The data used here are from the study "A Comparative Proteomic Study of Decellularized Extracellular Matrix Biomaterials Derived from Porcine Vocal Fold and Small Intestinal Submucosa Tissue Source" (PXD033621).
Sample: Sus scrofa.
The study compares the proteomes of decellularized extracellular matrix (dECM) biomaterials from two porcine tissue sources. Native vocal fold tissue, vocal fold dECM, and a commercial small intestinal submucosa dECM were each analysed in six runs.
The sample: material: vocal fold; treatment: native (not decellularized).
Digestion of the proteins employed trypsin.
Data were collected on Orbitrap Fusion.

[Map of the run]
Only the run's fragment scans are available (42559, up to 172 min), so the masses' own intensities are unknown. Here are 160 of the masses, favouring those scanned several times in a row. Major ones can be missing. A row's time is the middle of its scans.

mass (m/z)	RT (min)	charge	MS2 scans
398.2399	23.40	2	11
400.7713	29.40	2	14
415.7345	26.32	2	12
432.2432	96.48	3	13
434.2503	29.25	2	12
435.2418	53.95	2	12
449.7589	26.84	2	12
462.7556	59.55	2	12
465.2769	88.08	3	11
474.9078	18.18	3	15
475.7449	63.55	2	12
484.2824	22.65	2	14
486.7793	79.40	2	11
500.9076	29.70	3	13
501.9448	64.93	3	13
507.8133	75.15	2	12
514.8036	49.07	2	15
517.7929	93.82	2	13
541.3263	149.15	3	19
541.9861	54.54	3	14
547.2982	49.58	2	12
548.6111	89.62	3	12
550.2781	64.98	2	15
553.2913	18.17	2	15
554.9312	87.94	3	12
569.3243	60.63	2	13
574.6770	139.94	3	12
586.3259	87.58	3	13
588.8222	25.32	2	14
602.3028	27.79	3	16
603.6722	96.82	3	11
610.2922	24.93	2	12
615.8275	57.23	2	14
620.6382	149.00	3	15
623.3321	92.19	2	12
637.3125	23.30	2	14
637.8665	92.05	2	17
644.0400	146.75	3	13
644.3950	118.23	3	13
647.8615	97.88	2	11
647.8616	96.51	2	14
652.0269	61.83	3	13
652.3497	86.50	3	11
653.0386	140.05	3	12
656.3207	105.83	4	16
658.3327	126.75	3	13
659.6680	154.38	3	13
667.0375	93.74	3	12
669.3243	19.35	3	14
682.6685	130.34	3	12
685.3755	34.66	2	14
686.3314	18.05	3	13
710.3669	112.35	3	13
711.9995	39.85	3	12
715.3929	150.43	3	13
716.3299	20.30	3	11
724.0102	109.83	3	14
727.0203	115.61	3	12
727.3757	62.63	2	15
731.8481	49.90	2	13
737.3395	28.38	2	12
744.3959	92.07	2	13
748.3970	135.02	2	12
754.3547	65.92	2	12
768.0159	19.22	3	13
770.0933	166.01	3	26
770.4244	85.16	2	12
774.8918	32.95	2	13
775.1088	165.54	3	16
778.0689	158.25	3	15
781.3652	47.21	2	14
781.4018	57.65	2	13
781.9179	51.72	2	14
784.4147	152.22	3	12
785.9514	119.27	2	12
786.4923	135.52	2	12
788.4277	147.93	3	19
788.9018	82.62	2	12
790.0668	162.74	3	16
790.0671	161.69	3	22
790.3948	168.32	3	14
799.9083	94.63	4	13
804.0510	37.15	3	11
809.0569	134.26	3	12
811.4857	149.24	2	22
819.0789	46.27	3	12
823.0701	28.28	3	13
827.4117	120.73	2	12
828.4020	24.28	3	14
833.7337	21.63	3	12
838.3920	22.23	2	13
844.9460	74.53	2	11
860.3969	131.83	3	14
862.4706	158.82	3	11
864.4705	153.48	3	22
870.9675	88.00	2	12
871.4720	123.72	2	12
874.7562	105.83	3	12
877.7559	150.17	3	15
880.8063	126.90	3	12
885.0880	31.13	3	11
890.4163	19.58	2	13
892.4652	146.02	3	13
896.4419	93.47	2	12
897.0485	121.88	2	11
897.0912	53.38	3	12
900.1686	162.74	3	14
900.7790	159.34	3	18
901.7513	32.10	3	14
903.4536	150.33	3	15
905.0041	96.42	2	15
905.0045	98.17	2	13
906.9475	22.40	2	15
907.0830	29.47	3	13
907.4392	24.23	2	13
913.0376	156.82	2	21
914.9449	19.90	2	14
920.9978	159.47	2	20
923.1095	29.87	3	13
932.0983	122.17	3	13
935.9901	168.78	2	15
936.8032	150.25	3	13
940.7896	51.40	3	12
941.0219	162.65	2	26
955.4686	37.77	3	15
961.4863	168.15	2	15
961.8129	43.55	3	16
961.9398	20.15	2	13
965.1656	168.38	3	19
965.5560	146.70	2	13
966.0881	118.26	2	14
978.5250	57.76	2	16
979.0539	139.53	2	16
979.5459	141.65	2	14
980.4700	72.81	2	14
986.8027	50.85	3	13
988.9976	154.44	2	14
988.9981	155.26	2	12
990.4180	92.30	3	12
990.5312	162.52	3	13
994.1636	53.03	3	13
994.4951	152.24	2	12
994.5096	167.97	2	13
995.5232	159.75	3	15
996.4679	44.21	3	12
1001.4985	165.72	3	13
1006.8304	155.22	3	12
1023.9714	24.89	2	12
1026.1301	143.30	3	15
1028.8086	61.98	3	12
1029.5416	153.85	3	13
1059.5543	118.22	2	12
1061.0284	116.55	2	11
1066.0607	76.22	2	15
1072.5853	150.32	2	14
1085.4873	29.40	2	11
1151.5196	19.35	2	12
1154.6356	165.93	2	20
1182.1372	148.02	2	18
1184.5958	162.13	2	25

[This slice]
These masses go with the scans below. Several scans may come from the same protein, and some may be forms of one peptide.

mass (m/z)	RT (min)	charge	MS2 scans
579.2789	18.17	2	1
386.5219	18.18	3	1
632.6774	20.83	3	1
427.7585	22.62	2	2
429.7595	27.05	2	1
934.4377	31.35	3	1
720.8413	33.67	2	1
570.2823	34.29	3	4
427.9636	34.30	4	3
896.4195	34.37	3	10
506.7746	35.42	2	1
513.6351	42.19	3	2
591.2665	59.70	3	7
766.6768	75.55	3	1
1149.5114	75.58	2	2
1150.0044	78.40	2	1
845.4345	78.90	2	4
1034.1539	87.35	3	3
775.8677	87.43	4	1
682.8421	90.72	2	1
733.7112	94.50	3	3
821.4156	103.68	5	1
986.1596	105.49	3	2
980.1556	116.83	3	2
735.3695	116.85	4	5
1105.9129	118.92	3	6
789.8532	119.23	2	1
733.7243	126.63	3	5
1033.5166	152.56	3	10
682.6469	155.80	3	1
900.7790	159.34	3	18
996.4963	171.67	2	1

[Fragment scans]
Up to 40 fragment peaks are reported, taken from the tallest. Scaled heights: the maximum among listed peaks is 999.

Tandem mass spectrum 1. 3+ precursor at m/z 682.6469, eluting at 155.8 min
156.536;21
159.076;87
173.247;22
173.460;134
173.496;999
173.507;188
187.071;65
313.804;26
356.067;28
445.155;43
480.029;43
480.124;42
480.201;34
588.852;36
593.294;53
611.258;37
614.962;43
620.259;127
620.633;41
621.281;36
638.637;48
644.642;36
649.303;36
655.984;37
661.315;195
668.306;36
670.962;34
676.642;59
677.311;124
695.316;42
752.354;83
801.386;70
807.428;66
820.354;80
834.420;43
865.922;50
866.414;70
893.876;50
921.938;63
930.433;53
Putative peptide: DAEEVISQTIDTIADM(+15.99)IK with a calcium ion in place of two protons (+37.947 Da); the site is not settled
Posterior probability: 0.40
Lower-ranked matches: -
Source protein: a variant or close relative of Collagen alpha-1(VI) chain (A0A480QX91), if the peptide is right
Fragment matches:
- 159.08: a(2)
- 187.07: b(2)
- 445.16: b(4)
- 593.29: y(5)
- 661.32: prec-CH4SO+++
- 676.64: prec-H2O+++
- 695.32: y(12)++
- 801.39: y(14)++
- 807.43: y(7)
- 930.43: y(16)++

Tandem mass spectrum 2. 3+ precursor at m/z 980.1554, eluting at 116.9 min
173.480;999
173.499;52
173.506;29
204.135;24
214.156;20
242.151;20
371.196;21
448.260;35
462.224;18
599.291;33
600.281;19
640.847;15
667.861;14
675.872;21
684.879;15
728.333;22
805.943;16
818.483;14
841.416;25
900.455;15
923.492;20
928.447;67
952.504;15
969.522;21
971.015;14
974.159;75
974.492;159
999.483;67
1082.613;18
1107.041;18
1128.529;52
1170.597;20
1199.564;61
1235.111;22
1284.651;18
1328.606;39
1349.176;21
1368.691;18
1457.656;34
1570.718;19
Putative peptide: QLEVEKLELQSALEEAEASLEHEEGK
Posterior probability: 0.99
Lower-ranked matches: -
Source protein: Myosin-6 (LOC100736765, A0A8D1Y1Z4)
Fragment matches:
- 204.14: y(2)
- 214.16: a(2)
- 242.15: b(2)
- 371.20: b(3)
- 462.22: y(4)
- 599.29: y(5)
- 600.28: y(11)++
- 640.85: b(11)-NH3++
- 675.87: b(12)-H2O++
- 684.88: b(12)++
- 728.33: y(6)
- 805.94: b(14)++
- 841.42: y(7)
- 928.45: y(8)
- 952.50: b(8)-NH3
- 969.52: b(8)
- 974.16: prec-H2O+++
- 974.49: prec-NH3+++
- 999.48: y(9)
- 1082.61: b(9)
- 1128.53: y(10)
- 1170.60: b(21)++
- 1199.56: y(11)
- 1235.11: y(22)++
- 1284.65: y(23)++
- 1328.61: y(12)
- 1349.18: y(24)++
- 1457.66: y(13)
- 1570.72: y(14)

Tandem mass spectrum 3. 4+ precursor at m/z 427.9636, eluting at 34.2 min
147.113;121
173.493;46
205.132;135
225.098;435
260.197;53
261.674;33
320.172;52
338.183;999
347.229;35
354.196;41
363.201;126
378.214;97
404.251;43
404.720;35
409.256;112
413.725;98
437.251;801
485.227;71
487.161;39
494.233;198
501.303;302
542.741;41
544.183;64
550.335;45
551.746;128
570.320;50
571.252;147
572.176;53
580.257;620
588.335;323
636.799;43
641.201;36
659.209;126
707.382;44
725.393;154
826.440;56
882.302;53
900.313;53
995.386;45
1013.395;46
Putative peptide: SHLVLGDC(+58.01)THSPGSLK
Posterior probability: 0.99
Lower-ranked matches: -
Source protein: BPI fold-containing family A member 1 (BPIFA1, Q5XW65)
Fragment matches:
- 147.11: y(1)
- 225.10: b(2)
- 260.20: y(2)
- 320.17: b(3)-H2O
- 338.18: b(3)
- 347.23: y(3)
- 354.20: y(7)-H2O++
- 363.20: y(7)++
- 404.25: y(4)
- 404.72: y(8)-H2O++
- 409.26: a(4)
- 413.73: y(8)++
- 437.25: b(4)
- 485.23: y(9)-H2O++
- 487.16: C(+58.01)THS internal
- 494.23: y(9)++
- 501.30: y(5)
- 542.74: y(10)-H2O++
- 550.34: b(5)
- 551.75: y(10)++
- 570.32: y(6)-H2O
- 571.25: y(11)-H2O++
- 580.26: y(11)++
- 588.34: y(6)
- 636.80: y(12)++
- 707.38: y(7)-H2O
- 725.39: y(7)
- 826.44: y(8)

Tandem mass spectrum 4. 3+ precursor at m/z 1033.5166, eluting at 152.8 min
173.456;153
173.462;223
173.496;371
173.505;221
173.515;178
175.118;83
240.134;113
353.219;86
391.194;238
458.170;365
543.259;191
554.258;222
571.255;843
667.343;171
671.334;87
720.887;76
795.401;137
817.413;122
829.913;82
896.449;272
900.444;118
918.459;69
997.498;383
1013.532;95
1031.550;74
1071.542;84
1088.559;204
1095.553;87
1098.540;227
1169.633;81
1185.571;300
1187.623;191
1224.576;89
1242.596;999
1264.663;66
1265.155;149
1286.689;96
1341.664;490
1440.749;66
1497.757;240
Putative peptide: GC(+58.01)PAALPLSNLYETLGVVGSTTTQLYTDR
Posterior probability: 0.99
Lower-ranked matches: -
Source protein: a variant or close relative of Transforming growth factor-beta-induced protein ig-h3 (TGFBI, O11780)
Fragment matches:
- 175.12: y(1)
- 240.13: PAA internal
- 353.22: PAAL internal
- 391.19: y(3)
- 458.17: b(5)
- 543.26: a(6)
- 554.26: y(4)
- 571.26: b(6)
- 667.34: y(5)
- 671.33: y(12)++
- 795.40: y(6)
- 896.45: y(7)
- 997.50: y(8)
- 1095.55: b(11)
- 1098.54: y(9)
- 1185.57: y(10)
- 1224.58: y(11)-H2O
- 1242.60: y(11)
- 1341.66: y(12)
- 1440.75: y(13)
- 1497.76: y(14)

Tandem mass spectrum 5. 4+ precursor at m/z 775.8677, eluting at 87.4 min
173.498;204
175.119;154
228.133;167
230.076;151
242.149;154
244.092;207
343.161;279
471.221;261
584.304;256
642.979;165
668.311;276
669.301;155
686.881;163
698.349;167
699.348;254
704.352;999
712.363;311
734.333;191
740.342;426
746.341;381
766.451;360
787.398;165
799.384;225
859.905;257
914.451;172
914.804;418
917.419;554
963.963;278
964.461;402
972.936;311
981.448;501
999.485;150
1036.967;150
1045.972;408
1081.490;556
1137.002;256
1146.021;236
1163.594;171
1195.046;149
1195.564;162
Putative peptide: NDLQLQVQAEQDNLNDAEERC(+58.01)DQLIK
Posterior probability: 0.90
Lower-ranked matches: -
Source protein: Myosin-6 (LOC100736765, A0A8D1Y1Z4)
Fragment matches:
- 228.13: QV internal
- 230.08: b(2)
- 242.15: LQ internal
- 244.09: QD internal
- 343.16: b(3)
- 471.22: b(4)
- 584.30: b(5)
- 712.36: b(6)
- 746.34: y(12)++
- 859.91: y(14)++
- 917.42: y(15)++
- 972.94: y(16)-NH3++
- 981.45: y(16)++
- 1036.97: y(17)-H2O++
- 1045.97: y(17)++
- 1081.49: y(18)++
- 1137.00: y(19)-NH3++
- 1195.05: y(20)++

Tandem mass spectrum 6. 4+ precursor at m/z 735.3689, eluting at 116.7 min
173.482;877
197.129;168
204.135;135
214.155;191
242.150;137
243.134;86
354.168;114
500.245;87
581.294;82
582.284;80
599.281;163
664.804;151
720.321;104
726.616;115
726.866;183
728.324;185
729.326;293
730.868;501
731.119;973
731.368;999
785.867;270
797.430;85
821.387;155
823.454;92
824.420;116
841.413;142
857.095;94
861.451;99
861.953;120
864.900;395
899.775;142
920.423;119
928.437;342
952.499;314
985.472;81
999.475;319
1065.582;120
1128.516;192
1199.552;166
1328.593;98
Same neutral mass as scan 2, in a different charge state and at about the same time. Shared peaks include scan 2's y(5), y(6), y(7), y(8), y(9), y(10), y(11) and y(12).
Putative peptide: QLEVEKLELQSALEEAEASLEHEEGK
Posterior probability: 0.99
Lower-ranked matches: -
Source protein: Myosin-6 (LOC100736765, A0A8D1Y1Z4)
Fragment matches:
- 204.14: y(2)
- 214.16: a(2)
- 242.15: b(2)
- 243.13: LE internal
- 354.17: b(3)-NH3
- 500.25: y(9)++
- 581.29: b(5)-H2O
- 582.28: b(5)-NH3
- 599.28: y(5)
- 664.80: y(12)++
- 720.32: y(13)-H2O++
- 728.32: y(6)
- 729.33: y(13)++
- 730.87: prec-H2O++++
- 731.12: prec-NH3++++
- 731.37: prec-NH3++++ isotope
- 785.87: y(14)++
- 797.43: b(14)-NH3++
- 821.39: y(15)++
- 823.45: b(7)-NH3
- 841.41: y(7)
- 861.45: b(15)-H2O++
- 861.95: b(15)-NH3++
- 864.90: y(16)++
- 899.78: y(24)+++
- 920.42: y(17)-NH3++
- 928.44: y(8)
- 952.50: b(8)-NH3
- 985.47: y(18)++
- 999.48: y(9)
- 1065.58: b(9)-NH3
- 1128.52: y(10)
- 1199.55: y(11)
- 1328.59: y(12)

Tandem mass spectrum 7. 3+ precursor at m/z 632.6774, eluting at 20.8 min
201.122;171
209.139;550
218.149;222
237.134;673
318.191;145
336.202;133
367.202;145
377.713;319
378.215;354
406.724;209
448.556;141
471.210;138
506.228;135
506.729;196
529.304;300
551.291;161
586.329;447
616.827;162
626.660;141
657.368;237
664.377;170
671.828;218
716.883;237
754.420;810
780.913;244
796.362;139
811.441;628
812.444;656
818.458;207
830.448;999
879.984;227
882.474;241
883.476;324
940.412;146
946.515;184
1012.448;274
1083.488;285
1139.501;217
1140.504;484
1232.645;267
Putative peptide: HVVQSISAQQEKETIAK
Posterior probability: 0.99
Lower-ranked matches: -
Source protein: ATP synthase subunit b (A0A4X1TA12)
Fragment matches:
- 201.12: y(2)-NH3
- 209.14: a(2)
- 218.15: y(2)
- 237.13: b(2)
- 318.19: b(3)-H2O
- 336.20: b(3)
- 367.20: b(7)-H2O++
- 551.29: b(5)
- 616.83: y(11)++
- 664.38: b(6)
- 716.88: y(13)++
- 780.91: y(14)++
- 818.46: y(7)
- 830.45: y(15)++
- 879.98: y(16)++
- 946.52: y(8)
- 1232.65: y(11)

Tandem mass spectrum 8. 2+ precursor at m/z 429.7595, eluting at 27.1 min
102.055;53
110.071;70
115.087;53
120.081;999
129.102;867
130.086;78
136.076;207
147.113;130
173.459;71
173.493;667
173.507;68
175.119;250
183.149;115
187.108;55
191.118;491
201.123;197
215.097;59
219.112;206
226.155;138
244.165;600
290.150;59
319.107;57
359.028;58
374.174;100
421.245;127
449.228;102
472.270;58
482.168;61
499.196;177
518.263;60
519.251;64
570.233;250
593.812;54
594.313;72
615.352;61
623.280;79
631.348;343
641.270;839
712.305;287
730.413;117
Putative peptide: KVIC(+58.01)IPK
Posterior probability: 0.99
Lower-ranked matches: -
Source protein: Aldo-keto reductase family 1 member A1 (AKR1A1, P50578)
Fragment matches:
- 129.10: y(1)-H2O
- 130.09: y(1)-NH3
- 147.11: y(1)
- 226.16: y(2)-H2O
- 244.17: y(2)
- 421.25: prec-NH3++
- 518.26: y(4)
- 615.35: b(5)
- 631.35: y(5)
- 730.41: y(6)
Further peaks fit a co-eluting peptide: FAAAYC(+58.01)R, 2+, precursor 430.19. Ions: y(1) 175.12, b(2) 219.11, b(3) 290.15, y(3) 499.20, y(4) 570.23, y(5) 641.27, y(6) 712.31

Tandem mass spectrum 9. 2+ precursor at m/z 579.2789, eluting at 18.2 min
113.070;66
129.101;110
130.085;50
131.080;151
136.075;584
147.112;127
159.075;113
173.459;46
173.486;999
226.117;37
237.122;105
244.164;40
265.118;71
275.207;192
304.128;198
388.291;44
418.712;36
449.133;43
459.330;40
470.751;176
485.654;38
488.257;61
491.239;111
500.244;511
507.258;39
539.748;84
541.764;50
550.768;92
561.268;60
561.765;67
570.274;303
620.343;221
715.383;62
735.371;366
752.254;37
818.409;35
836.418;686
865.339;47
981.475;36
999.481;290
Putative peptide: GTYTDC(+58.01)AIKK
Posterior probability: 0.99
Lower-ranked matches: -
Source protein: Collagen alpha-1(VI) chain (A0A480QX91)
Fragment matches:
- 129.10: y(1)-H2O
- 130.09: y(1)-NH3
- 131.08: a(2)
- 136.08: imm. Y
- 147.11: y(1)
- 159.08: b(2)
- 237.12: TY-CO internal
- 265.12: TY internal
- 275.21: y(2)
- 304.13: b(3)-H2O
- 388.29: y(3)
- 418.71: y(7)++
- 449.13: TDC(+58.01)A internal
- 459.33: y(4)
- 491.24: y(8)-H2O++
- 500.24: y(8)++
- 541.76: y(9)-H2O++
- 550.77: y(9)++
- 570.27: prec-H2O++
- 620.34: y(5)
- 735.37: y(6)
- 752.25: b(7)-H2O
- 818.41: y(7)-H2O
- 836.42: y(7)
- 865.34: b(8)-H2O
- 981.48: y(8)-H2O
- 999.48: y(8)

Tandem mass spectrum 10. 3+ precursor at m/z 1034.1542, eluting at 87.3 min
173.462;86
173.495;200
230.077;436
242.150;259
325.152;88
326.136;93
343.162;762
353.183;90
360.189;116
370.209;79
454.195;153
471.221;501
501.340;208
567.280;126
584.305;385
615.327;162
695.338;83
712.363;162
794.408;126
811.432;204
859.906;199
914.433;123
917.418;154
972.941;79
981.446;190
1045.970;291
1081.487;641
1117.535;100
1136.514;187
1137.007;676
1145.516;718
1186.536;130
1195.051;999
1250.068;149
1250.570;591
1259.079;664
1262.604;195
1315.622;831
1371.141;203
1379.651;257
The same neutral mass as scan 5, in a different charge state and at about the same time. Recurring here: scan 5's b(5), b(6), y(14)++, y(15)++, y(16)++, y(17)++, y(18)++ and y(20)++.
Putative peptide: NDLQLQVQAEQDNLNDAEERC(+58.01)DQLIK
Posterior probability: 0.99
Lower-ranked matches: -
Source protein: Myosin-6 (LOC100736765, A0A8D1Y1Z4)
Fragment matches:
- 230.08: b(2)
- 242.15: LQ internal
- 325.15: b(3)-H2O
- 326.14: b(3)-NH3
- 343.16: b(3)
- 370.21: QLQ internal
- 454.20: b(4)-NH3
- 471.22: b(4)
- 501.34: y(4)
- 567.28: b(5)-NH3
- 584.31: b(5)
- 695.34: b(6)-NH3
- 712.36: b(6)
- 794.41: b(7)-NH3
- 811.43: b(7)
- 859.91: y(14)++
- 917.42: y(15)++
- 972.94: y(16)-NH3++
- 981.45: y(16)++
- 1045.97: y(17)++
- 1081.49: y(18)++
- 1136.51: y(19)-H2O++
- 1137.01: y(19)-NH3++
- 1145.52: y(19)++
- 1186.54: y(20)-NH3++
- 1195.05: y(20)++
- 1250.07: y(21)-H2O++
- 1250.57: y(21)-NH3++
- 1259.08: y(21)++
- 1262.60: y(10)
- 1315.62: y(22)++
- 1371.14: y(23)-NH3++
- 1379.65: y(23)++

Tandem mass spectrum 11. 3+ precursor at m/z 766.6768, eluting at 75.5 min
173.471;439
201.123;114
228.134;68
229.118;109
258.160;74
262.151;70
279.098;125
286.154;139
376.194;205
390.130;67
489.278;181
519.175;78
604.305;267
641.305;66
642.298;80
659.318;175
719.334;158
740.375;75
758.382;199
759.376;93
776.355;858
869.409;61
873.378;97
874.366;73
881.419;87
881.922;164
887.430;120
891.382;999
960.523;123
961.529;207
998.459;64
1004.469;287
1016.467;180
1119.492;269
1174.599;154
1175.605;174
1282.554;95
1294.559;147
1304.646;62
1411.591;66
Putative peptide: VWTSGQVEEYDLDGDDINSR
Posterior probability: 0.99
Lower-ranked matches: -
Source protein: Aquaporin-1 (AQP1, Q6PQZ1)
Fragment matches:
- 201.12: VE-CO internal
- 228.13: QV internal
- 229.12: VE internal
- 258.16: a(2)
- 262.15: y(2)
- 279.10: YD internal
- 286.15: b(2)
- 376.19: y(3)
- 489.28: y(4)
- 604.31: y(5)
- 641.31: b(6)-H2O
- 659.32: b(6)
- 719.33: y(6)
- 740.38: b(7)-H2O
- 758.38: b(7)
- 776.36: y(7)
- 869.41: b(8)-H2O
- 873.38: y(8)-H2O
- 887.43: b(8)
- 891.38: y(8)
- 998.46: b(9)-H2O
- 1004.47: y(9)
- 1016.47: b(9)
- 1119.49: y(10)
- 1282.55: y(11)
- 1294.56: b(11)
- 1411.59: y(12)

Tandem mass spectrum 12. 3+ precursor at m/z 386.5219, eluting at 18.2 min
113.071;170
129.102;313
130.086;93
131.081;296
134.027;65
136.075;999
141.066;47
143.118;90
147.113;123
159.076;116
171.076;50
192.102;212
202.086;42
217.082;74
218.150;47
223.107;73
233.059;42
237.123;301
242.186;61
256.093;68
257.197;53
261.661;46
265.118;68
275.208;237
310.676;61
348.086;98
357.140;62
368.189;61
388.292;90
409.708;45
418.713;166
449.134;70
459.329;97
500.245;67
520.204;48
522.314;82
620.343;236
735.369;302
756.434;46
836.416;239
Same neutral mass as scan 9, at another charge and at about the same time. Shared peaks include scan 9's y(2), y(3), y(4), y(5), y(6), y(7), y(7)++ and y(8)++.
Putative peptide: GTYTDC(+58.01)AIKK
Posterior probability: 0.99
Lower-ranked matches: -
Source protein: Collagen alpha-1(VI) chain (A0A480QX91)
Fragment matches:
- 129.10: y(1)-H2O
- 130.09: y(1)-NH3
- 131.08: a(2)
- 136.08: imm. Y
- 141.07: b(2)-H2O
- 147.11: y(1)
- 159.08: b(2)
- 217.08: TD internal
- 233.06: C(+58.01)A internal
- 237.12: TY-CO internal
- 242.19: IK internal
- 257.20: y(2)-H2O
- 265.12: TY internal
- 275.21: y(2)
- 310.68: y(5)++
- 348.09: DC(+58.01)A internal
- 368.19: y(6)++
- 388.29: y(3)
- 409.71: y(7)-H2O++
- 418.71: y(7)++
- 449.13: TDC(+58.01)A internal
- 459.33: y(4)
- 500.25: y(8)++
- 520.20: b(5)-H2O
- 620.34: y(5)
- 735.37: y(6)
- 836.42: y(7)

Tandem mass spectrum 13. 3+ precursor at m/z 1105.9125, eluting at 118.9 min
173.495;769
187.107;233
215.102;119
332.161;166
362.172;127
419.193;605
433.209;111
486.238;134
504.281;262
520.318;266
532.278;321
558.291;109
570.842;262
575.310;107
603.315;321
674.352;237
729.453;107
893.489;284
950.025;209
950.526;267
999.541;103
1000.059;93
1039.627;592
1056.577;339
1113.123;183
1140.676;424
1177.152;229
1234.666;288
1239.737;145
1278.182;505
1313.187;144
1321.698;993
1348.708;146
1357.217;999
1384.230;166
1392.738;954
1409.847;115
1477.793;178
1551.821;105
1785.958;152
Putative peptide: DVFGLAASSDQLNVISC(+58.01)QGLVTPGRP(+15.99)GISLVK
Posterior probability: 0.65
Lower-ranked matches: -
Source protein: Collagen alpha-1(VI) chain (A0A480QX91), if the peptide is right
Fragment matches:
- 187.11: a(2)
- 215.10: b(2)
- 362.17: b(3)
- 419.19: b(4)
- 504.28: a(5)
- 520.32: y(10)++
- 532.28: b(5)
- 570.84: y(11)++
- 603.32: b(6)
- 674.35: b(7)
- 729.45: y(7)
- 893.49: y(17)++
- 950.03: y(18)++
- 950.53: y(18)++ isotope
- 1039.63: y(10)
- 1056.58: y(20)++
- 1113.12: y(21)++
- 1140.68: y(11)
- 1177.15: y(22)++
- 1234.67: y(23)++
- 1239.74: y(12)
- 1278.18: y(24)++
- 1313.19: y(25)-NH3++
- 1321.70: y(25)++
- 1348.71: y(26)-NH3++
- 1357.22: y(26)++
- 1384.23: y(27)-NH3++
- 1392.74: y(27)++
- 1409.85: y(14)
- 1477.79: y(29)++
- 1785.96: y(17)

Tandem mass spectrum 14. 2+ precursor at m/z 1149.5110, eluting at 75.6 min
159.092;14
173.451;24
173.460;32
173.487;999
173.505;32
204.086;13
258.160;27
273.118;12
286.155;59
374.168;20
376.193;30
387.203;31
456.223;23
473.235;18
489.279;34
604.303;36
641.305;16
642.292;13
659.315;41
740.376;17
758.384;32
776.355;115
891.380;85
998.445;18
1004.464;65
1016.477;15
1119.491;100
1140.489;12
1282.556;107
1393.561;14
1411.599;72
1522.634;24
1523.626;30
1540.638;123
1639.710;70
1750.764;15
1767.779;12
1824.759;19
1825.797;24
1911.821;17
Same neutral mass as scan 11, at another charge and at about the same time. Shared peaks include scan 11's y(4), y(5), y(7), y(8), y(9), y(10), y(11) and y(12).
Putative peptide: VWTSGQVEEYDLDGDDINSR
Posterior probability: 0.99
Lower-ranked matches: -
Source protein: Aquaporin-1 (AQP1, Q6PQZ1)
Fragment matches:
- 159.09: imm. W
- 258.16: a(2)
- 273.12: SGQ internal
- 286.16: b(2)
- 374.17: TSGQ internal
- 376.19: y(3)
- 387.20: b(3)
- 456.22: b(4)-H2O
- 489.28: y(4)
- 604.30: y(5)
- 641.31: b(6)-H2O
- 642.29: b(6)-NH3
- 659.32: b(6)
- 740.38: b(7)-H2O
- 758.38: b(7)
- 776.36: y(7)
- 891.38: y(8)
- 1004.46: y(9)
- 1016.48: b(9)
- 1119.49: y(10)
- 1282.56: y(11)
- 1411.60: y(12)
- 1522.63: y(13)-H2O
- 1523.63: y(13)-NH3
- 1540.64: y(13)
- 1639.71: y(14)
- 1767.78: y(15)
- 1911.82: y(17)

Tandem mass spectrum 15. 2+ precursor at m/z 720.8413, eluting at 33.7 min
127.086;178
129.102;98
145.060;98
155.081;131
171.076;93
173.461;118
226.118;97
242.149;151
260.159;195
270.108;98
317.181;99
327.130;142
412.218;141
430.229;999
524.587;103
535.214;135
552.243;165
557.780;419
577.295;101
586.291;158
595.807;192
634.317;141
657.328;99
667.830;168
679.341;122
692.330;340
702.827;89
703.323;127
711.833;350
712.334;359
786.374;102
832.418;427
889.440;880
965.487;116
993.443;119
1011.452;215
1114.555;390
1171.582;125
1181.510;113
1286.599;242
Putative peptide: no peptide assigned

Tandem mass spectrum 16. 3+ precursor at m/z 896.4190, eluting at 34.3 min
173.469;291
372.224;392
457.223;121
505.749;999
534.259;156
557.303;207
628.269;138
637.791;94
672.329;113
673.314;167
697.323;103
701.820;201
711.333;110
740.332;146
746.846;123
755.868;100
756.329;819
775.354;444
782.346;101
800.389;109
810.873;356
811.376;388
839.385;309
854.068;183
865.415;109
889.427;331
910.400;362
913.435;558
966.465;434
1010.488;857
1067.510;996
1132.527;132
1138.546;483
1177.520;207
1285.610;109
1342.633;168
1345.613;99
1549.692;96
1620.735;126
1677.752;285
Putative peptide: GTLQC(+58.01)EASAVPSAEFQWYKDDKR
Posterior probability: 0.60
Lower-ranked matches: -
Source protein: Ig-like domain-containing protein (A0A8D1DLU7), if the peptide is right
Fragment matches:
- 505.75: y(7)++
- 1010.49: y(7)
- 1138.55: y(8)
- 1285.61: y(9)

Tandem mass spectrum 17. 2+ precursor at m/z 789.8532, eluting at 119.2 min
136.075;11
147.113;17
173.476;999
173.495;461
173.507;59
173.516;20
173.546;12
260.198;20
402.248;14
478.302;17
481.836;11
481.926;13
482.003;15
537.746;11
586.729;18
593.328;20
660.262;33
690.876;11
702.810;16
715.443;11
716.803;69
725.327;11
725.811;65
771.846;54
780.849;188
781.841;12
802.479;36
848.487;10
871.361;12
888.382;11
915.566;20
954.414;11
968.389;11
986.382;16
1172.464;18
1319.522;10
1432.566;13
Putative peptide: ENYAELLDDAFLK and a calcium ion in place of two protons (+37.947 Da), position not fixed by the fragments
Posterior probability: 0.40
Lower-ranked matches: -
Source protein: Collagen alpha-1(VI) chain (A0A480QX91), if the peptide is right
Fragment matches:
- 136.08: imm. Y
- 147.11: y(1)
- 260.20: y(2)
- 478.30: y(4)
- 593.33: y(5)
- 780.85: prec-H2O++
- 871.36: b(7)
- 986.38: b(8)
- 1172.46: b(10)
- 1319.52: b(11)

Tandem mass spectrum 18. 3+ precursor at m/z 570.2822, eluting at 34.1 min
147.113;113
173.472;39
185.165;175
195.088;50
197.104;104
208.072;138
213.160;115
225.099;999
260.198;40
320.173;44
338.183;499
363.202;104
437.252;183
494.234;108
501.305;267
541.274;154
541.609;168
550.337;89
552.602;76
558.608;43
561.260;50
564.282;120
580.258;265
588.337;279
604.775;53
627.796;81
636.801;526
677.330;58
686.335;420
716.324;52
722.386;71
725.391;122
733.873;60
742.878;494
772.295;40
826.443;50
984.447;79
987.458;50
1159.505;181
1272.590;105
The same neutral mass as scan 3, at another charge and at about the same time. Recurring here: scan 3's y(5), y(6), y(7), y(7)++, y(8), y(9)++, y(11)++ and y(12)++.
Putative peptide: SHLVLGDC(+58.01)THSPGSLK
Posterior probability: 0.99
Lower-ranked matches: -
Source protein: BPI fold-containing family A member 1 (BPIFA1, Q5XW65)
Fragment matches:
- 147.11: y(1)
- 185.17: LV-CO internal
- 197.10: a(2)
- 213.16: LV internal
- 225.10: b(2)
- 260.20: y(2)
- 320.17: b(3)-H2O
- 338.18: b(3)
- 363.20: y(7)++
- 437.25: b(4)
- 494.23: y(9)++
- 501.31: y(5)
- 541.27: y(15)+++
- 541.61: y(15)+++ isotope
- 550.34: b(5)
- 561.26: b(10)++
- 564.28: prec-H2O+++
- 580.26: y(11)++
- 588.34: y(6)
- 604.78: b(11)++
- 627.80: y(12)-H2O++
- 636.80: y(12)++
- 677.33: y(13)-H2O++
- 686.34: y(13)++
- 716.32: b(14)-H2O++
- 722.39: b(7)
- 725.39: y(7)
- 733.87: y(14)-H2O++
- 742.88: y(14)++
- 826.44: y(8)
- 984.45: b(9)
- 987.46: y(9)
- 1159.51: y(11)
- 1272.59: y(12)

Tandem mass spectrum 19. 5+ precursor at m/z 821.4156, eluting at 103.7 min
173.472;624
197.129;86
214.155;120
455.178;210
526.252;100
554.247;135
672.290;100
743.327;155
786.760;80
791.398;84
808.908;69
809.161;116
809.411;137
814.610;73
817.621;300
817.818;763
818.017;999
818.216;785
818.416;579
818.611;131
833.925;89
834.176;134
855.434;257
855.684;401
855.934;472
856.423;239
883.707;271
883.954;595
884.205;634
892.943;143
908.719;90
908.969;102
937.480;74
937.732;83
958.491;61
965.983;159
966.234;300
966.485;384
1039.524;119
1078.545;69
Putative peptide: QIDDVLSVASVRPAVLQVEC(+58.01)HPYLAQNELIAHC(+58.01)QAR as its M+1 isotope
Posterior probability: 0.60
Lower-ranked matches: -
Source protein: Aldo-keto reductase family 1 member A1 (AKR1A1, P50578), if the peptide is right
Fragment matches:
- 214.16: a(2)
- 455.18: b(4)-NH3
- 554.25: b(5)-NH3
- 672.29: y(5)
- 743.33: y(6)
- 817.62: prec-H2O^5
- 817.82: prec-NH3^5
- 818.02: prec-NH3^5 isotope
- 818.22: prec-NH3^5 2nd isotope
- 818.42: prec-NH3^5 3rd isotope
- 856.42: y(7)
- 892.94: y(15)++

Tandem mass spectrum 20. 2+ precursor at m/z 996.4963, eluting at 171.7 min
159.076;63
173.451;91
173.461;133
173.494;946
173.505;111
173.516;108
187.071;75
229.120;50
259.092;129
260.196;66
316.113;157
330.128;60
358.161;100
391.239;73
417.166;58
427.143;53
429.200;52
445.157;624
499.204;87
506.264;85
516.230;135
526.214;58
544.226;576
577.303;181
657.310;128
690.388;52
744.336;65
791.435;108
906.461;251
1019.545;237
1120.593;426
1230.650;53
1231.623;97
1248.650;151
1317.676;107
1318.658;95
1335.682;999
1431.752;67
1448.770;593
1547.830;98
Putative peptide: DAEEVISQTIDTIADMIK
Posterior probability: 0.99
Lower-ranked matches: -
Source protein: a variant or close relative of Collagen alpha-1(VI) chain (A0A480QX91)
Fragment matches:
- 159.08: a(2)
- 187.07: b(2)
- 229.12: EV internal
- 259.09: EE internal
- 260.20: y(2)
- 316.11: b(3)
- 330.13: AEE internal
- 358.16: EEV internal
- 391.24: y(3)
- 427.14: b(4)-H2O
- 429.20: AEEV internal
- 445.16: b(4)
- 506.26: y(4)
- 516.23: a(5)
- 526.21: b(5)-H2O
- 544.23: b(5)
- 577.30: y(5)
- 657.31: b(6)
- 690.39: y(6)
- 744.34: b(7)
- 791.44: y(7)
- 906.46: y(8)
- 1019.55: y(9)
- 1120.59: y(10)
- 1230.65: y(11)-H2O
- 1231.62: y(11)-NH3
- 1248.65: y(11)
- 1317.68: y(12)-H2O
- 1318.66: y(12)-NH3
- 1335.68: y(12)
- 1431.75: y(13)-NH3
- 1448.77: y(13)
- 1547.83: y(14)

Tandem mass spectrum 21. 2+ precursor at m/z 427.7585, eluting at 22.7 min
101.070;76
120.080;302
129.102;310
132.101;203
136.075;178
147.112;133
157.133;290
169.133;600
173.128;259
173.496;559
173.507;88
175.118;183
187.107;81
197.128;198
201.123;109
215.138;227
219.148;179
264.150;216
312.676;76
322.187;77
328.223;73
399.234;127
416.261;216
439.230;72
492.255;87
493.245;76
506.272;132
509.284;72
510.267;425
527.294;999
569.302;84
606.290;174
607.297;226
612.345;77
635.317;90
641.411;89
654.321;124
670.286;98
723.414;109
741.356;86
Putative peptide: KAQAQPVL
Posterior probability: 0.98
Lower-ranked matches: -
Source protein: ATP synthase subunit b (A0A4X1TA12)
Fragment matches:
- 101.07: imm. Q
- 132.10: y(1)
- 264.15: b(5)++
- 312.68: b(6)++
- 328.22: y(3)
- 399.23: b(4)
- 509.28: b(5)-H2O
- 510.27: b(5)-NH3
- 527.29: b(5)
- 723.41: b(7)

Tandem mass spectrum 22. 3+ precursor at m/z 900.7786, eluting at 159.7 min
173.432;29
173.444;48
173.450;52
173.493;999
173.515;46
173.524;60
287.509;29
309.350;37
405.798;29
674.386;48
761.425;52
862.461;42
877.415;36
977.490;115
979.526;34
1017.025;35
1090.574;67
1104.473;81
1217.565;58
Putative peptide: AVAFQDC(+58.01)PVDLFFVLDTSESVALR
Posterior probability: 0.90
Lower-ranked matches: -
Source protein: Collagen alpha-1(VI) chain (A0A480QX91)
Fragment matches:
- 674.39: y(6)
- 761.43: y(7)
- 862.46: y(8)
- 977.49: y(9)
- 1090.57: y(10)
- 1104.47: b(10)
- 1217.57: b(11)

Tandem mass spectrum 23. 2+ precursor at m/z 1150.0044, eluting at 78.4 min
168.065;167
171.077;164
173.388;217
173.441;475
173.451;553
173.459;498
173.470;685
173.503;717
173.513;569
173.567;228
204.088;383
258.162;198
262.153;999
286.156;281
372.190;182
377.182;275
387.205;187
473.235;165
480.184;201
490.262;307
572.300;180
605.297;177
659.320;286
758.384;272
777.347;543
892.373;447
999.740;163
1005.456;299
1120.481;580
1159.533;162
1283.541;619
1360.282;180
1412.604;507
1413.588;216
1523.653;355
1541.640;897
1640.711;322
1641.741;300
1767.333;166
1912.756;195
Relative to scan 11, the neutral mass is about 0.99 Da heavier. The peaks in common include that scan's b(2), b(6), b(7) and y(2). Moved by the same mass: that scan's y(3) to 377.18, y(4) to 490.26, y(5) to 605.30, y(7) to 777.35, y(8) to 892.37.
Putative peptide: VWTSGQVEEYDLDGDDIN(+0.98)SR
Posterior probability: 0.99
Lower-ranked matches: -
Source protein: Aquaporin-1 (AQP1, Q6PQZ1)
Fragment matches:
- 258.16: a(2)
- 262.15: y(2)
- 286.16: b(2)
- 372.19: SGQV internal
- 377.18: y(3)
- 387.21: b(3)
- 473.24: y(4)-NH3
- 490.26: y(4)
- 605.30: y(5)
- 659.32: b(6)
- 758.38: b(7)
- 777.35: y(7)
- 892.37: y(8)
- 1005.46: y(9)
- 1120.48: y(10)
- 1283.54: y(11)
- 1412.60: y(12)
- 1523.65: y(13)-H2O
- 1541.64: y(13)
- 1640.71: y(14)

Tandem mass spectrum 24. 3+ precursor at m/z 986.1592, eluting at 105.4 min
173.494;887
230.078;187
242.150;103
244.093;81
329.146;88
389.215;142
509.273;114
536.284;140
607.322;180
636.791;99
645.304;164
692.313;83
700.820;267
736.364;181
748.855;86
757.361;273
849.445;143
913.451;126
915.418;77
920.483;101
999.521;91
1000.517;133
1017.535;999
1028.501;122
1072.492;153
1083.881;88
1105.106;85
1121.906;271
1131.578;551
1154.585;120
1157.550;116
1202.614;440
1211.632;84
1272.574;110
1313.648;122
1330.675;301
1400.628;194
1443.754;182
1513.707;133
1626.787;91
Putative peptide: DNVN(+0.98)ANKGTLEDQIIQANPALEAFGNAK
Posterior probability: 0.40
Lower-ranked matches: DNVNAN(+0.98)KGTLEDQIIQANPALEAFGNAK 0.40
Positional isomers that this scan does not fully resolve.
Source protein: Myosin-6 (LOC100736765, A0A8D1Y1Z4), if the peptide is right
Fragment matches for the first candidate:
- 230.08: b(2)
- 242.15: QI internal
- 244.09: DQ internal
- 329.15: b(3)
- 389.22: y(4)
- 509.27: y(10)++
- 536.28: y(5)
- 607.32: y(6)
- 636.79: b(12)++
- 692.31: b(13)-NH3++
- 700.82: b(13)++
- 736.36: y(7)
- 748.86: b(14)-NH3++
- 849.45: y(8)
- 913.45: b(17)++
- 915.42: b(9)
- 920.48: y(9)
- 999.52: y(10)-H2O
- 1000.52: y(10)-NH3
- 1017.54: y(10)
- 1028.50: b(10)
- 1131.58: y(11)
- 1157.55: b(11)
- 1202.61: y(12)
- 1272.57: b(12)
- 1313.65: y(13)-NH3
- 1330.68: y(13)
- 1400.63: b(13)
- 1443.75: y(14)
- 1513.71: b(14)
- 1626.79: b(15)

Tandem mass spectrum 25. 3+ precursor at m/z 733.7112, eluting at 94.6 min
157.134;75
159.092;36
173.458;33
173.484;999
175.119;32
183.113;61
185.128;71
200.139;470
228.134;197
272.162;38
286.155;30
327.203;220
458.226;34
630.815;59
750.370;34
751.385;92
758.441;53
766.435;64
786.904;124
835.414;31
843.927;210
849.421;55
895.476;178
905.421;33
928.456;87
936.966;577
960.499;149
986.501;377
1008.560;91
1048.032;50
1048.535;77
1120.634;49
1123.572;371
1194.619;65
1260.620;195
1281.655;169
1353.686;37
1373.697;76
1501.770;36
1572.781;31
Putative peptide: NLVWNAGALHYSDEVEIIR
Posterior probability: 0.99
Lower-ranked matches: -
Source protein: Collagen alpha-1(VI) chain (A0A480QX91)
Fragment matches:
- 159.09: imm. W
- 175.12: y(1)
- 200.14: a(2)
- 228.13: b(2)
- 286.16: VW internal
- 327.20: b(3)
- 630.82: y(10)++
- 751.39: y(13)++
- 758.44: y(6)
- 786.90: y(14)++
- 843.93: y(15)++
- 928.46: y(16)-NH3++
- 936.97: y(16)++
- 960.50: y(8)
- 986.50: y(17)++
- 1123.57: y(9)
- 1260.62: y(10)
- 1373.70: y(11)
- 1501.77: y(13)
Further peaks fit a co-eluting peptide: LASADIETYLLEK, 2+, precursor 733.39. Ions: b(2) 185.13, b(3) 272.16, b(5) 458.23, y(6) 766.44, y(7) 895.48, y(8) 1008.56, y(10) 1194.62, y(11) 1281.66

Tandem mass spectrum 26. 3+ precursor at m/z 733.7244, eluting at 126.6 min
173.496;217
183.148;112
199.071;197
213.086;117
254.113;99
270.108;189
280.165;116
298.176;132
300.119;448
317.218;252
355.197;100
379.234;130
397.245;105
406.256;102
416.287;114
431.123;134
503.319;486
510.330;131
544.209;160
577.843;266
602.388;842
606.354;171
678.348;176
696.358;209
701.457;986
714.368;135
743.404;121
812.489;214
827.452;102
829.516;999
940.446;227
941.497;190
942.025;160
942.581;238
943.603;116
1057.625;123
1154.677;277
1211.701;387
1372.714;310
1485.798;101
Putative peptide: DTTPLSVLC(+58.01)GPDIQVVSVGIK
Posterior probability: 0.99
Lower-ranked matches: -
Source protein: Collagen alpha-1(VI) chain (A0A480QX91)
Fragment matches:
- 199.07: b(2)-H2O
- 213.09: PD internal
- 270.11: GPD internal
- 280.17: PLS-H2O internal
- 298.18: PLS internal
- 300.12: b(3)-H2O
- 317.22: y(3)
- 397.25: PLSV internal
- 406.26: y(8)-H2O++
- 416.29: y(4)
- 431.12: C(+58.01)GPD internal
- 503.32: y(5)
- 510.33: PLSVL internal
- 577.84: y(11)++
- 602.39: y(6)
- 606.35: y(12)++
- 678.35: y(13)-NH3++
- 696.36: b(7)-H2O
- 701.46: y(7)
- 714.37: b(7)
- 743.40: y(14)++
- 812.49: y(8)-NH3
- 827.45: b(8)
- 829.52: y(8)
- 1057.63: y(10)
- 1154.68: y(11)
- 1211.70: y(12)
- 1372.71: y(13)
- 1485.80: y(14)

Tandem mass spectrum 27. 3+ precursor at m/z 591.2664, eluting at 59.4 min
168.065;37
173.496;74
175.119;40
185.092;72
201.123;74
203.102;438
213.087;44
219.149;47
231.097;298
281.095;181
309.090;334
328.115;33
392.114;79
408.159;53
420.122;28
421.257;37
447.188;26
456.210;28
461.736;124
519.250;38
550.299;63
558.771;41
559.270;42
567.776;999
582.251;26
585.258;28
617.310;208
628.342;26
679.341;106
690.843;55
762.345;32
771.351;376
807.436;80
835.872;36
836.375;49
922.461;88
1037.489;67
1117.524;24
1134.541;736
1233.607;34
Putative peptide: TEC(+58.01)FVPDDKEEFVR
Posterior probability: 0.99
Lower-ranked matches: -
Source protein: Myosin-6 (LOC100736765, A0A8D1Y1Z4)
Fragment matches:
- 175.12: y(1)
- 203.10: a(2)
- 213.09: b(2)-H2O
- 231.10: b(2)
- 281.10: C(+58.01)F-CO internal
- 309.09: C(+58.01)F internal
- 328.12: PDD internal
- 392.11: b(3)
- 408.16: C(+58.01)FV internal
- 421.26: y(3)
- 456.21: PDDK internal
- 461.74: y(7)++
- 519.25: y(8)++
- 550.30: y(4)
- 558.77: y(9)-H2O++
- 559.27: y(9)-H2O++ isotope
- 567.78: y(9)++
- 585.26: prec-H2O+++
- 617.31: y(10)++
- 679.34: y(5)
- 690.84: y(11)++
- 762.35: y(12)-H2O++
- 771.35: y(12)++
- 807.44: y(6)
- 835.87: y(13)++
- 836.38: y(13)++ isotope
- 922.46: y(7)
- 1037.49: y(8)
- 1117.52: y(9)-NH3
- 1134.54: y(9)
- 1233.61: y(10)

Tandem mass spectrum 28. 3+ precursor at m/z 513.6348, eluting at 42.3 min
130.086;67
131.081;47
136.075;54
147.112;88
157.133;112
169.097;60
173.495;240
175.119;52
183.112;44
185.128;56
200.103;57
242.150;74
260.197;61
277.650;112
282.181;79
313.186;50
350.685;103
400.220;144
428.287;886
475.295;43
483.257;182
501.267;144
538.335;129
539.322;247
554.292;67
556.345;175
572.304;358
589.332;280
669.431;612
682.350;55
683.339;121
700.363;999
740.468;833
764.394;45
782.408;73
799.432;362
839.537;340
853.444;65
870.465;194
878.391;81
Putative peptide: KGDVTAQVALQPALK
Posterior probability: 0.99
Lower-ranked matches: -
Source protein: Superoxide dismutase (A0A480YQL4)
Fragment matches:
- 130.09: y(1)-NH3
- 147.11: y(1)
- 157.13: AL-CO internal
- 169.10: b(2)-NH3
- 185.13: AL internal
- 200.10: AQ internal
- 242.15: LQ internal
- 260.20: y(2)
- 277.65: b(6)-H2O++
- 282.18: PAL internal
- 313.19: ALQ internal
- 350.69: b(7)++
- 400.22: b(4)
- 428.29: y(4)
- 483.26: b(5)-H2O
- 501.27: b(5)
- 539.32: y(5)-NH3
- 554.29: b(6)-H2O
- 556.35: y(5)
- 572.30: b(6)
- 669.43: y(6)
- 682.35: b(7)-H2O
- 683.34: b(7)-NH3
- 700.36: b(7)
- 740.47: y(7)
- 782.41: b(8)-NH3
- 799.43: b(8)
- 839.54: y(8)
- 853.44: b(9)-NH3
- 870.47: b(9)

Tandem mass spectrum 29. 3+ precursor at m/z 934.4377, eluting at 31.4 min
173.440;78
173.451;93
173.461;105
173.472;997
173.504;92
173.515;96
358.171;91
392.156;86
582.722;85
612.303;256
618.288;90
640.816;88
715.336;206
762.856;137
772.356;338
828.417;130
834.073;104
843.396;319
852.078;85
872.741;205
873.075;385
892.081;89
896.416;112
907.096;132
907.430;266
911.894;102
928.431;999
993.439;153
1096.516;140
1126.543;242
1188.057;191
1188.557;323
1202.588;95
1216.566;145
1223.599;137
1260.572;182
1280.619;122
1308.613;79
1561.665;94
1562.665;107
Putative peptide: no confident match

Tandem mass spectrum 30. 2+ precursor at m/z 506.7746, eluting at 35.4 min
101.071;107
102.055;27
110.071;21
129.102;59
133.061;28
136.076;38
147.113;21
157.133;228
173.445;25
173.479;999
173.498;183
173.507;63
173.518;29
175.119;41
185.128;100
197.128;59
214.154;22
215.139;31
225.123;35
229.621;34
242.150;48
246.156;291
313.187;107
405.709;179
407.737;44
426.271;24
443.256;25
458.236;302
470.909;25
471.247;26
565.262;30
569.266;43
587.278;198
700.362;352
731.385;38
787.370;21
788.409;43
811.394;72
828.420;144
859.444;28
Putative peptide: ALQLEPDAR
Posterior probability: 0.99
Lower-ranked matches: -
Source protein: Collagen alpha-1(XVIII) chain (COL18A1, A0A286ZIL9)
Fragment matches:
- 101.07: imm. Q
- 102.06: imm. E
- 157.13: a(2)
- 175.12: y(1)
- 185.13: b(2)
- 214.15: LQ-CO internal
- 229.62: y(4)++
- 242.15: LQ internal
- 246.16: y(2)
- 313.19: b(3)
- 405.71: y(7)-H2O++
- 426.27: b(4)
- 458.24: y(4)
- 569.27: y(5)-H2O
- 587.28: y(5)
- 700.36: y(6)
- 811.39: y(7)-NH3
- 828.42: y(7)

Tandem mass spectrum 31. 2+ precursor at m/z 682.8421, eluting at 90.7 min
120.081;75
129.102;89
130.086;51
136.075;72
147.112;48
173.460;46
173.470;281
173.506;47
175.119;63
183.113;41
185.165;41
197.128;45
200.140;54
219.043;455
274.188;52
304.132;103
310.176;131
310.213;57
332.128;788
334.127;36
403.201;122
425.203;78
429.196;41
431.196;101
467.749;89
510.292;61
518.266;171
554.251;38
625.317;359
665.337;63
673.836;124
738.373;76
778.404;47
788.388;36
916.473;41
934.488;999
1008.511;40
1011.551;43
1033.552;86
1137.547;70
Putative peptide: QVETELFPC(+58.01)LK
Posterior probability: 0.90
Lower-ranked matches: -
Source protein: Aldo-keto reductase family 7 member A2 (AKR7A2, A0A4X1W617)
Fragment matches:
- 120.08: imm. F
- 129.10: y(1)-H2O
- 130.09: y(1)-NH3
- 147.11: y(1)
- 200.14: a(2)
- 403.20: y(3)-H2O
- 518.27: y(4)
- 665.34: y(5)
- 673.84: prec-H2O++
- 778.40: y(6)
- 1008.51: y(8)
- 1137.55: y(9)

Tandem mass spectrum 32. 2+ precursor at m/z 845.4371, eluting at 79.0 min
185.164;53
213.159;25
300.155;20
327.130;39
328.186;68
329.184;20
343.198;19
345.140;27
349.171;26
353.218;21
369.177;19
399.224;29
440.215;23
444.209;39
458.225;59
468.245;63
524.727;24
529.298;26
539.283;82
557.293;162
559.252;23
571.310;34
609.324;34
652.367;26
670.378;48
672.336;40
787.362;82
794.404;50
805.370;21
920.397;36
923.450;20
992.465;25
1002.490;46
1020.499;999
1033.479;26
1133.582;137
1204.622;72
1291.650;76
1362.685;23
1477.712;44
Putative peptide: not identified

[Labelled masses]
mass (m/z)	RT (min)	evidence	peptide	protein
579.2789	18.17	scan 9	GTYTDC(+58.01)AIKK	Collagen alpha-1(VI) chain (A0A480QX91)
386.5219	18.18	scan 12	GTYTDC(+58.01)AIKK	Collagen alpha-1(VI) chain (A0A480QX91)
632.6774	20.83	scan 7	HVVQSISAQQEKETIAK	ATP synthase subunit b (A0A4X1TA12)
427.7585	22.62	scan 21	KAQAQPVL	ATP synthase subunit b (A0A4X1TA12)
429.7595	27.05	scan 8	KVIC(+58.01)IPK	AKR1A1
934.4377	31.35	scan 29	no label	-
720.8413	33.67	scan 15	no label	-
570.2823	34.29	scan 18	SHLVLGDC(+58.01)THSPGSLK	BPIFA1
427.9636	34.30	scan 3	SHLVLGDC(+58.01)THSPGSLK	BPIFA1
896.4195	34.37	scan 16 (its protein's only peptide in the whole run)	GTLQC(+58.01)EASAVPSAEFQWYKDDKR (uncertain)	Ig-like domain-containing protein (A0A8D1DLU7), if the peptide is right (rests on one peptide)
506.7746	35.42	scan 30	ALQLEPDAR	COL18A1
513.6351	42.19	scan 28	KGDVTAQVALQPALK	Superoxide dismutase (A0A480YQL4)
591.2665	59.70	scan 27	TEC(+58.01)FVPDDKEEFVR	Myosin-6 (A0A8D1Y1Z4)
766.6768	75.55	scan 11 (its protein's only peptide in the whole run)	VWTSGQVEEYDLDGDDINSR	AQP1 (rests on one peptide)
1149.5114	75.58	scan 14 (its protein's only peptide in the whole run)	VWTSGQVEEYDLDGDDINSR	AQP1 (rests on one peptide)
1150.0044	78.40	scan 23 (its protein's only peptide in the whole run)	VWTSGQVEEYDLDGDDIN(+0.98)SR	AQP1 (rests on one peptide)
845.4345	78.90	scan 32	no label	-
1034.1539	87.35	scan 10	NDLQLQVQAEQDNLNDAEERC(+58.01)DQLIK	Myosin-6 (A0A8D1Y1Z4)
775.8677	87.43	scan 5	NDLQLQVQAEQDNLNDAEERC(+58.01)DQLIK	Myosin-6 (A0A8D1Y1Z4)
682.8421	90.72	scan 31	QVETELFPC(+58.01)LK	AKR7A2
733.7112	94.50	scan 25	NLVWNAGALHYSDEVEIIR	Collagen alpha-1(VI) chain (A0A480QX91)
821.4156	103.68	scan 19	QIDDVLSVASVRPAVLQVEC(+58.01)HPYLAQNELIAHC(+58.01)QAR as its M+1 isotope (uncertain)	AKR1A1, if the peptide is right
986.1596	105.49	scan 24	DNVN(+0.98)ANKGTLEDQIIQANPALEAFGNAK (only a guess)	Myosin-6 (A0A8D1Y1Z4), if the peptide is right
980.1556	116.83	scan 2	QLEVEKLELQSALEEAEASLEHEEGK	Myosin-6 (A0A8D1Y1Z4)
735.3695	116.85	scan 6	QLEVEKLELQSALEEAEASLEHEEGK	Myosin-6 (A0A8D1Y1Z4)
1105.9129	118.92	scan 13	DVFGLAASSDQLNVISC(+58.01)QGLVTPGRP(+15.99)GISLVK (uncertain)	Collagen alpha-1(VI) chain (A0A480QX91), if the peptide is right
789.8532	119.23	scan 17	ENYAELLDDAFLK and a calcium ion in place of two protons (+37.947 Da), position not fixed by the fragments (only a guess)	Collagen alpha-1(VI) chain (A0A480QX91), if the peptide is right
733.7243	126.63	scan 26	DTTPLSVLC(+58.01)GPDIQVVSVGIK	Collagen alpha-1(VI) chain (A0A480QX91)
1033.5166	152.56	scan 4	GC(+58.01)PAALPLSNLYETLGVVGSTTTQLYTDR	a variant or close relative of TGFBI
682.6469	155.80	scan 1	DAEEVISQTIDTIADM(+15.99)IK and a calcium ion in place of two protons (+37.947 Da), position not fixed by the fragments (only a guess)	a variant or close relative of Collagen alpha-1(VI) chain (A0A480QX91), if the peptide is right
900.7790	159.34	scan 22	AVAFQDC(+58.01)PVDLFFVLDTSESVALR	Collagen alpha-1(VI) chain (A0A480QX91)
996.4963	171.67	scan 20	DAEEVISQTIDTIADMIK	a variant or close relative of Collagen alpha-1(VI) chain (A0A480QX91)

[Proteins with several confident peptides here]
- Scans 2, 5, 6, 10 and 27: 3 peptides of Myosin-6 (LOC100736765, A0A8D1Y1Z4). These scans cover residues 35-48, 887-912 and 1534-1559 of its 1998 residues. Scan 24 may belong here too.
- Scans 7 and 21: 2 peptides of ATP synthase subunit b (A0A4X1TA12). These scans cover residues 260-276 and 287-294 of its 294 residues.
- Scans 9, 12, 20, 22, 25 and 26: 5 peptides of Collagen alpha-1(VI) chain (A0A480QX91) or of its close relatives. Scans 1, 13 and 17 may belong here too.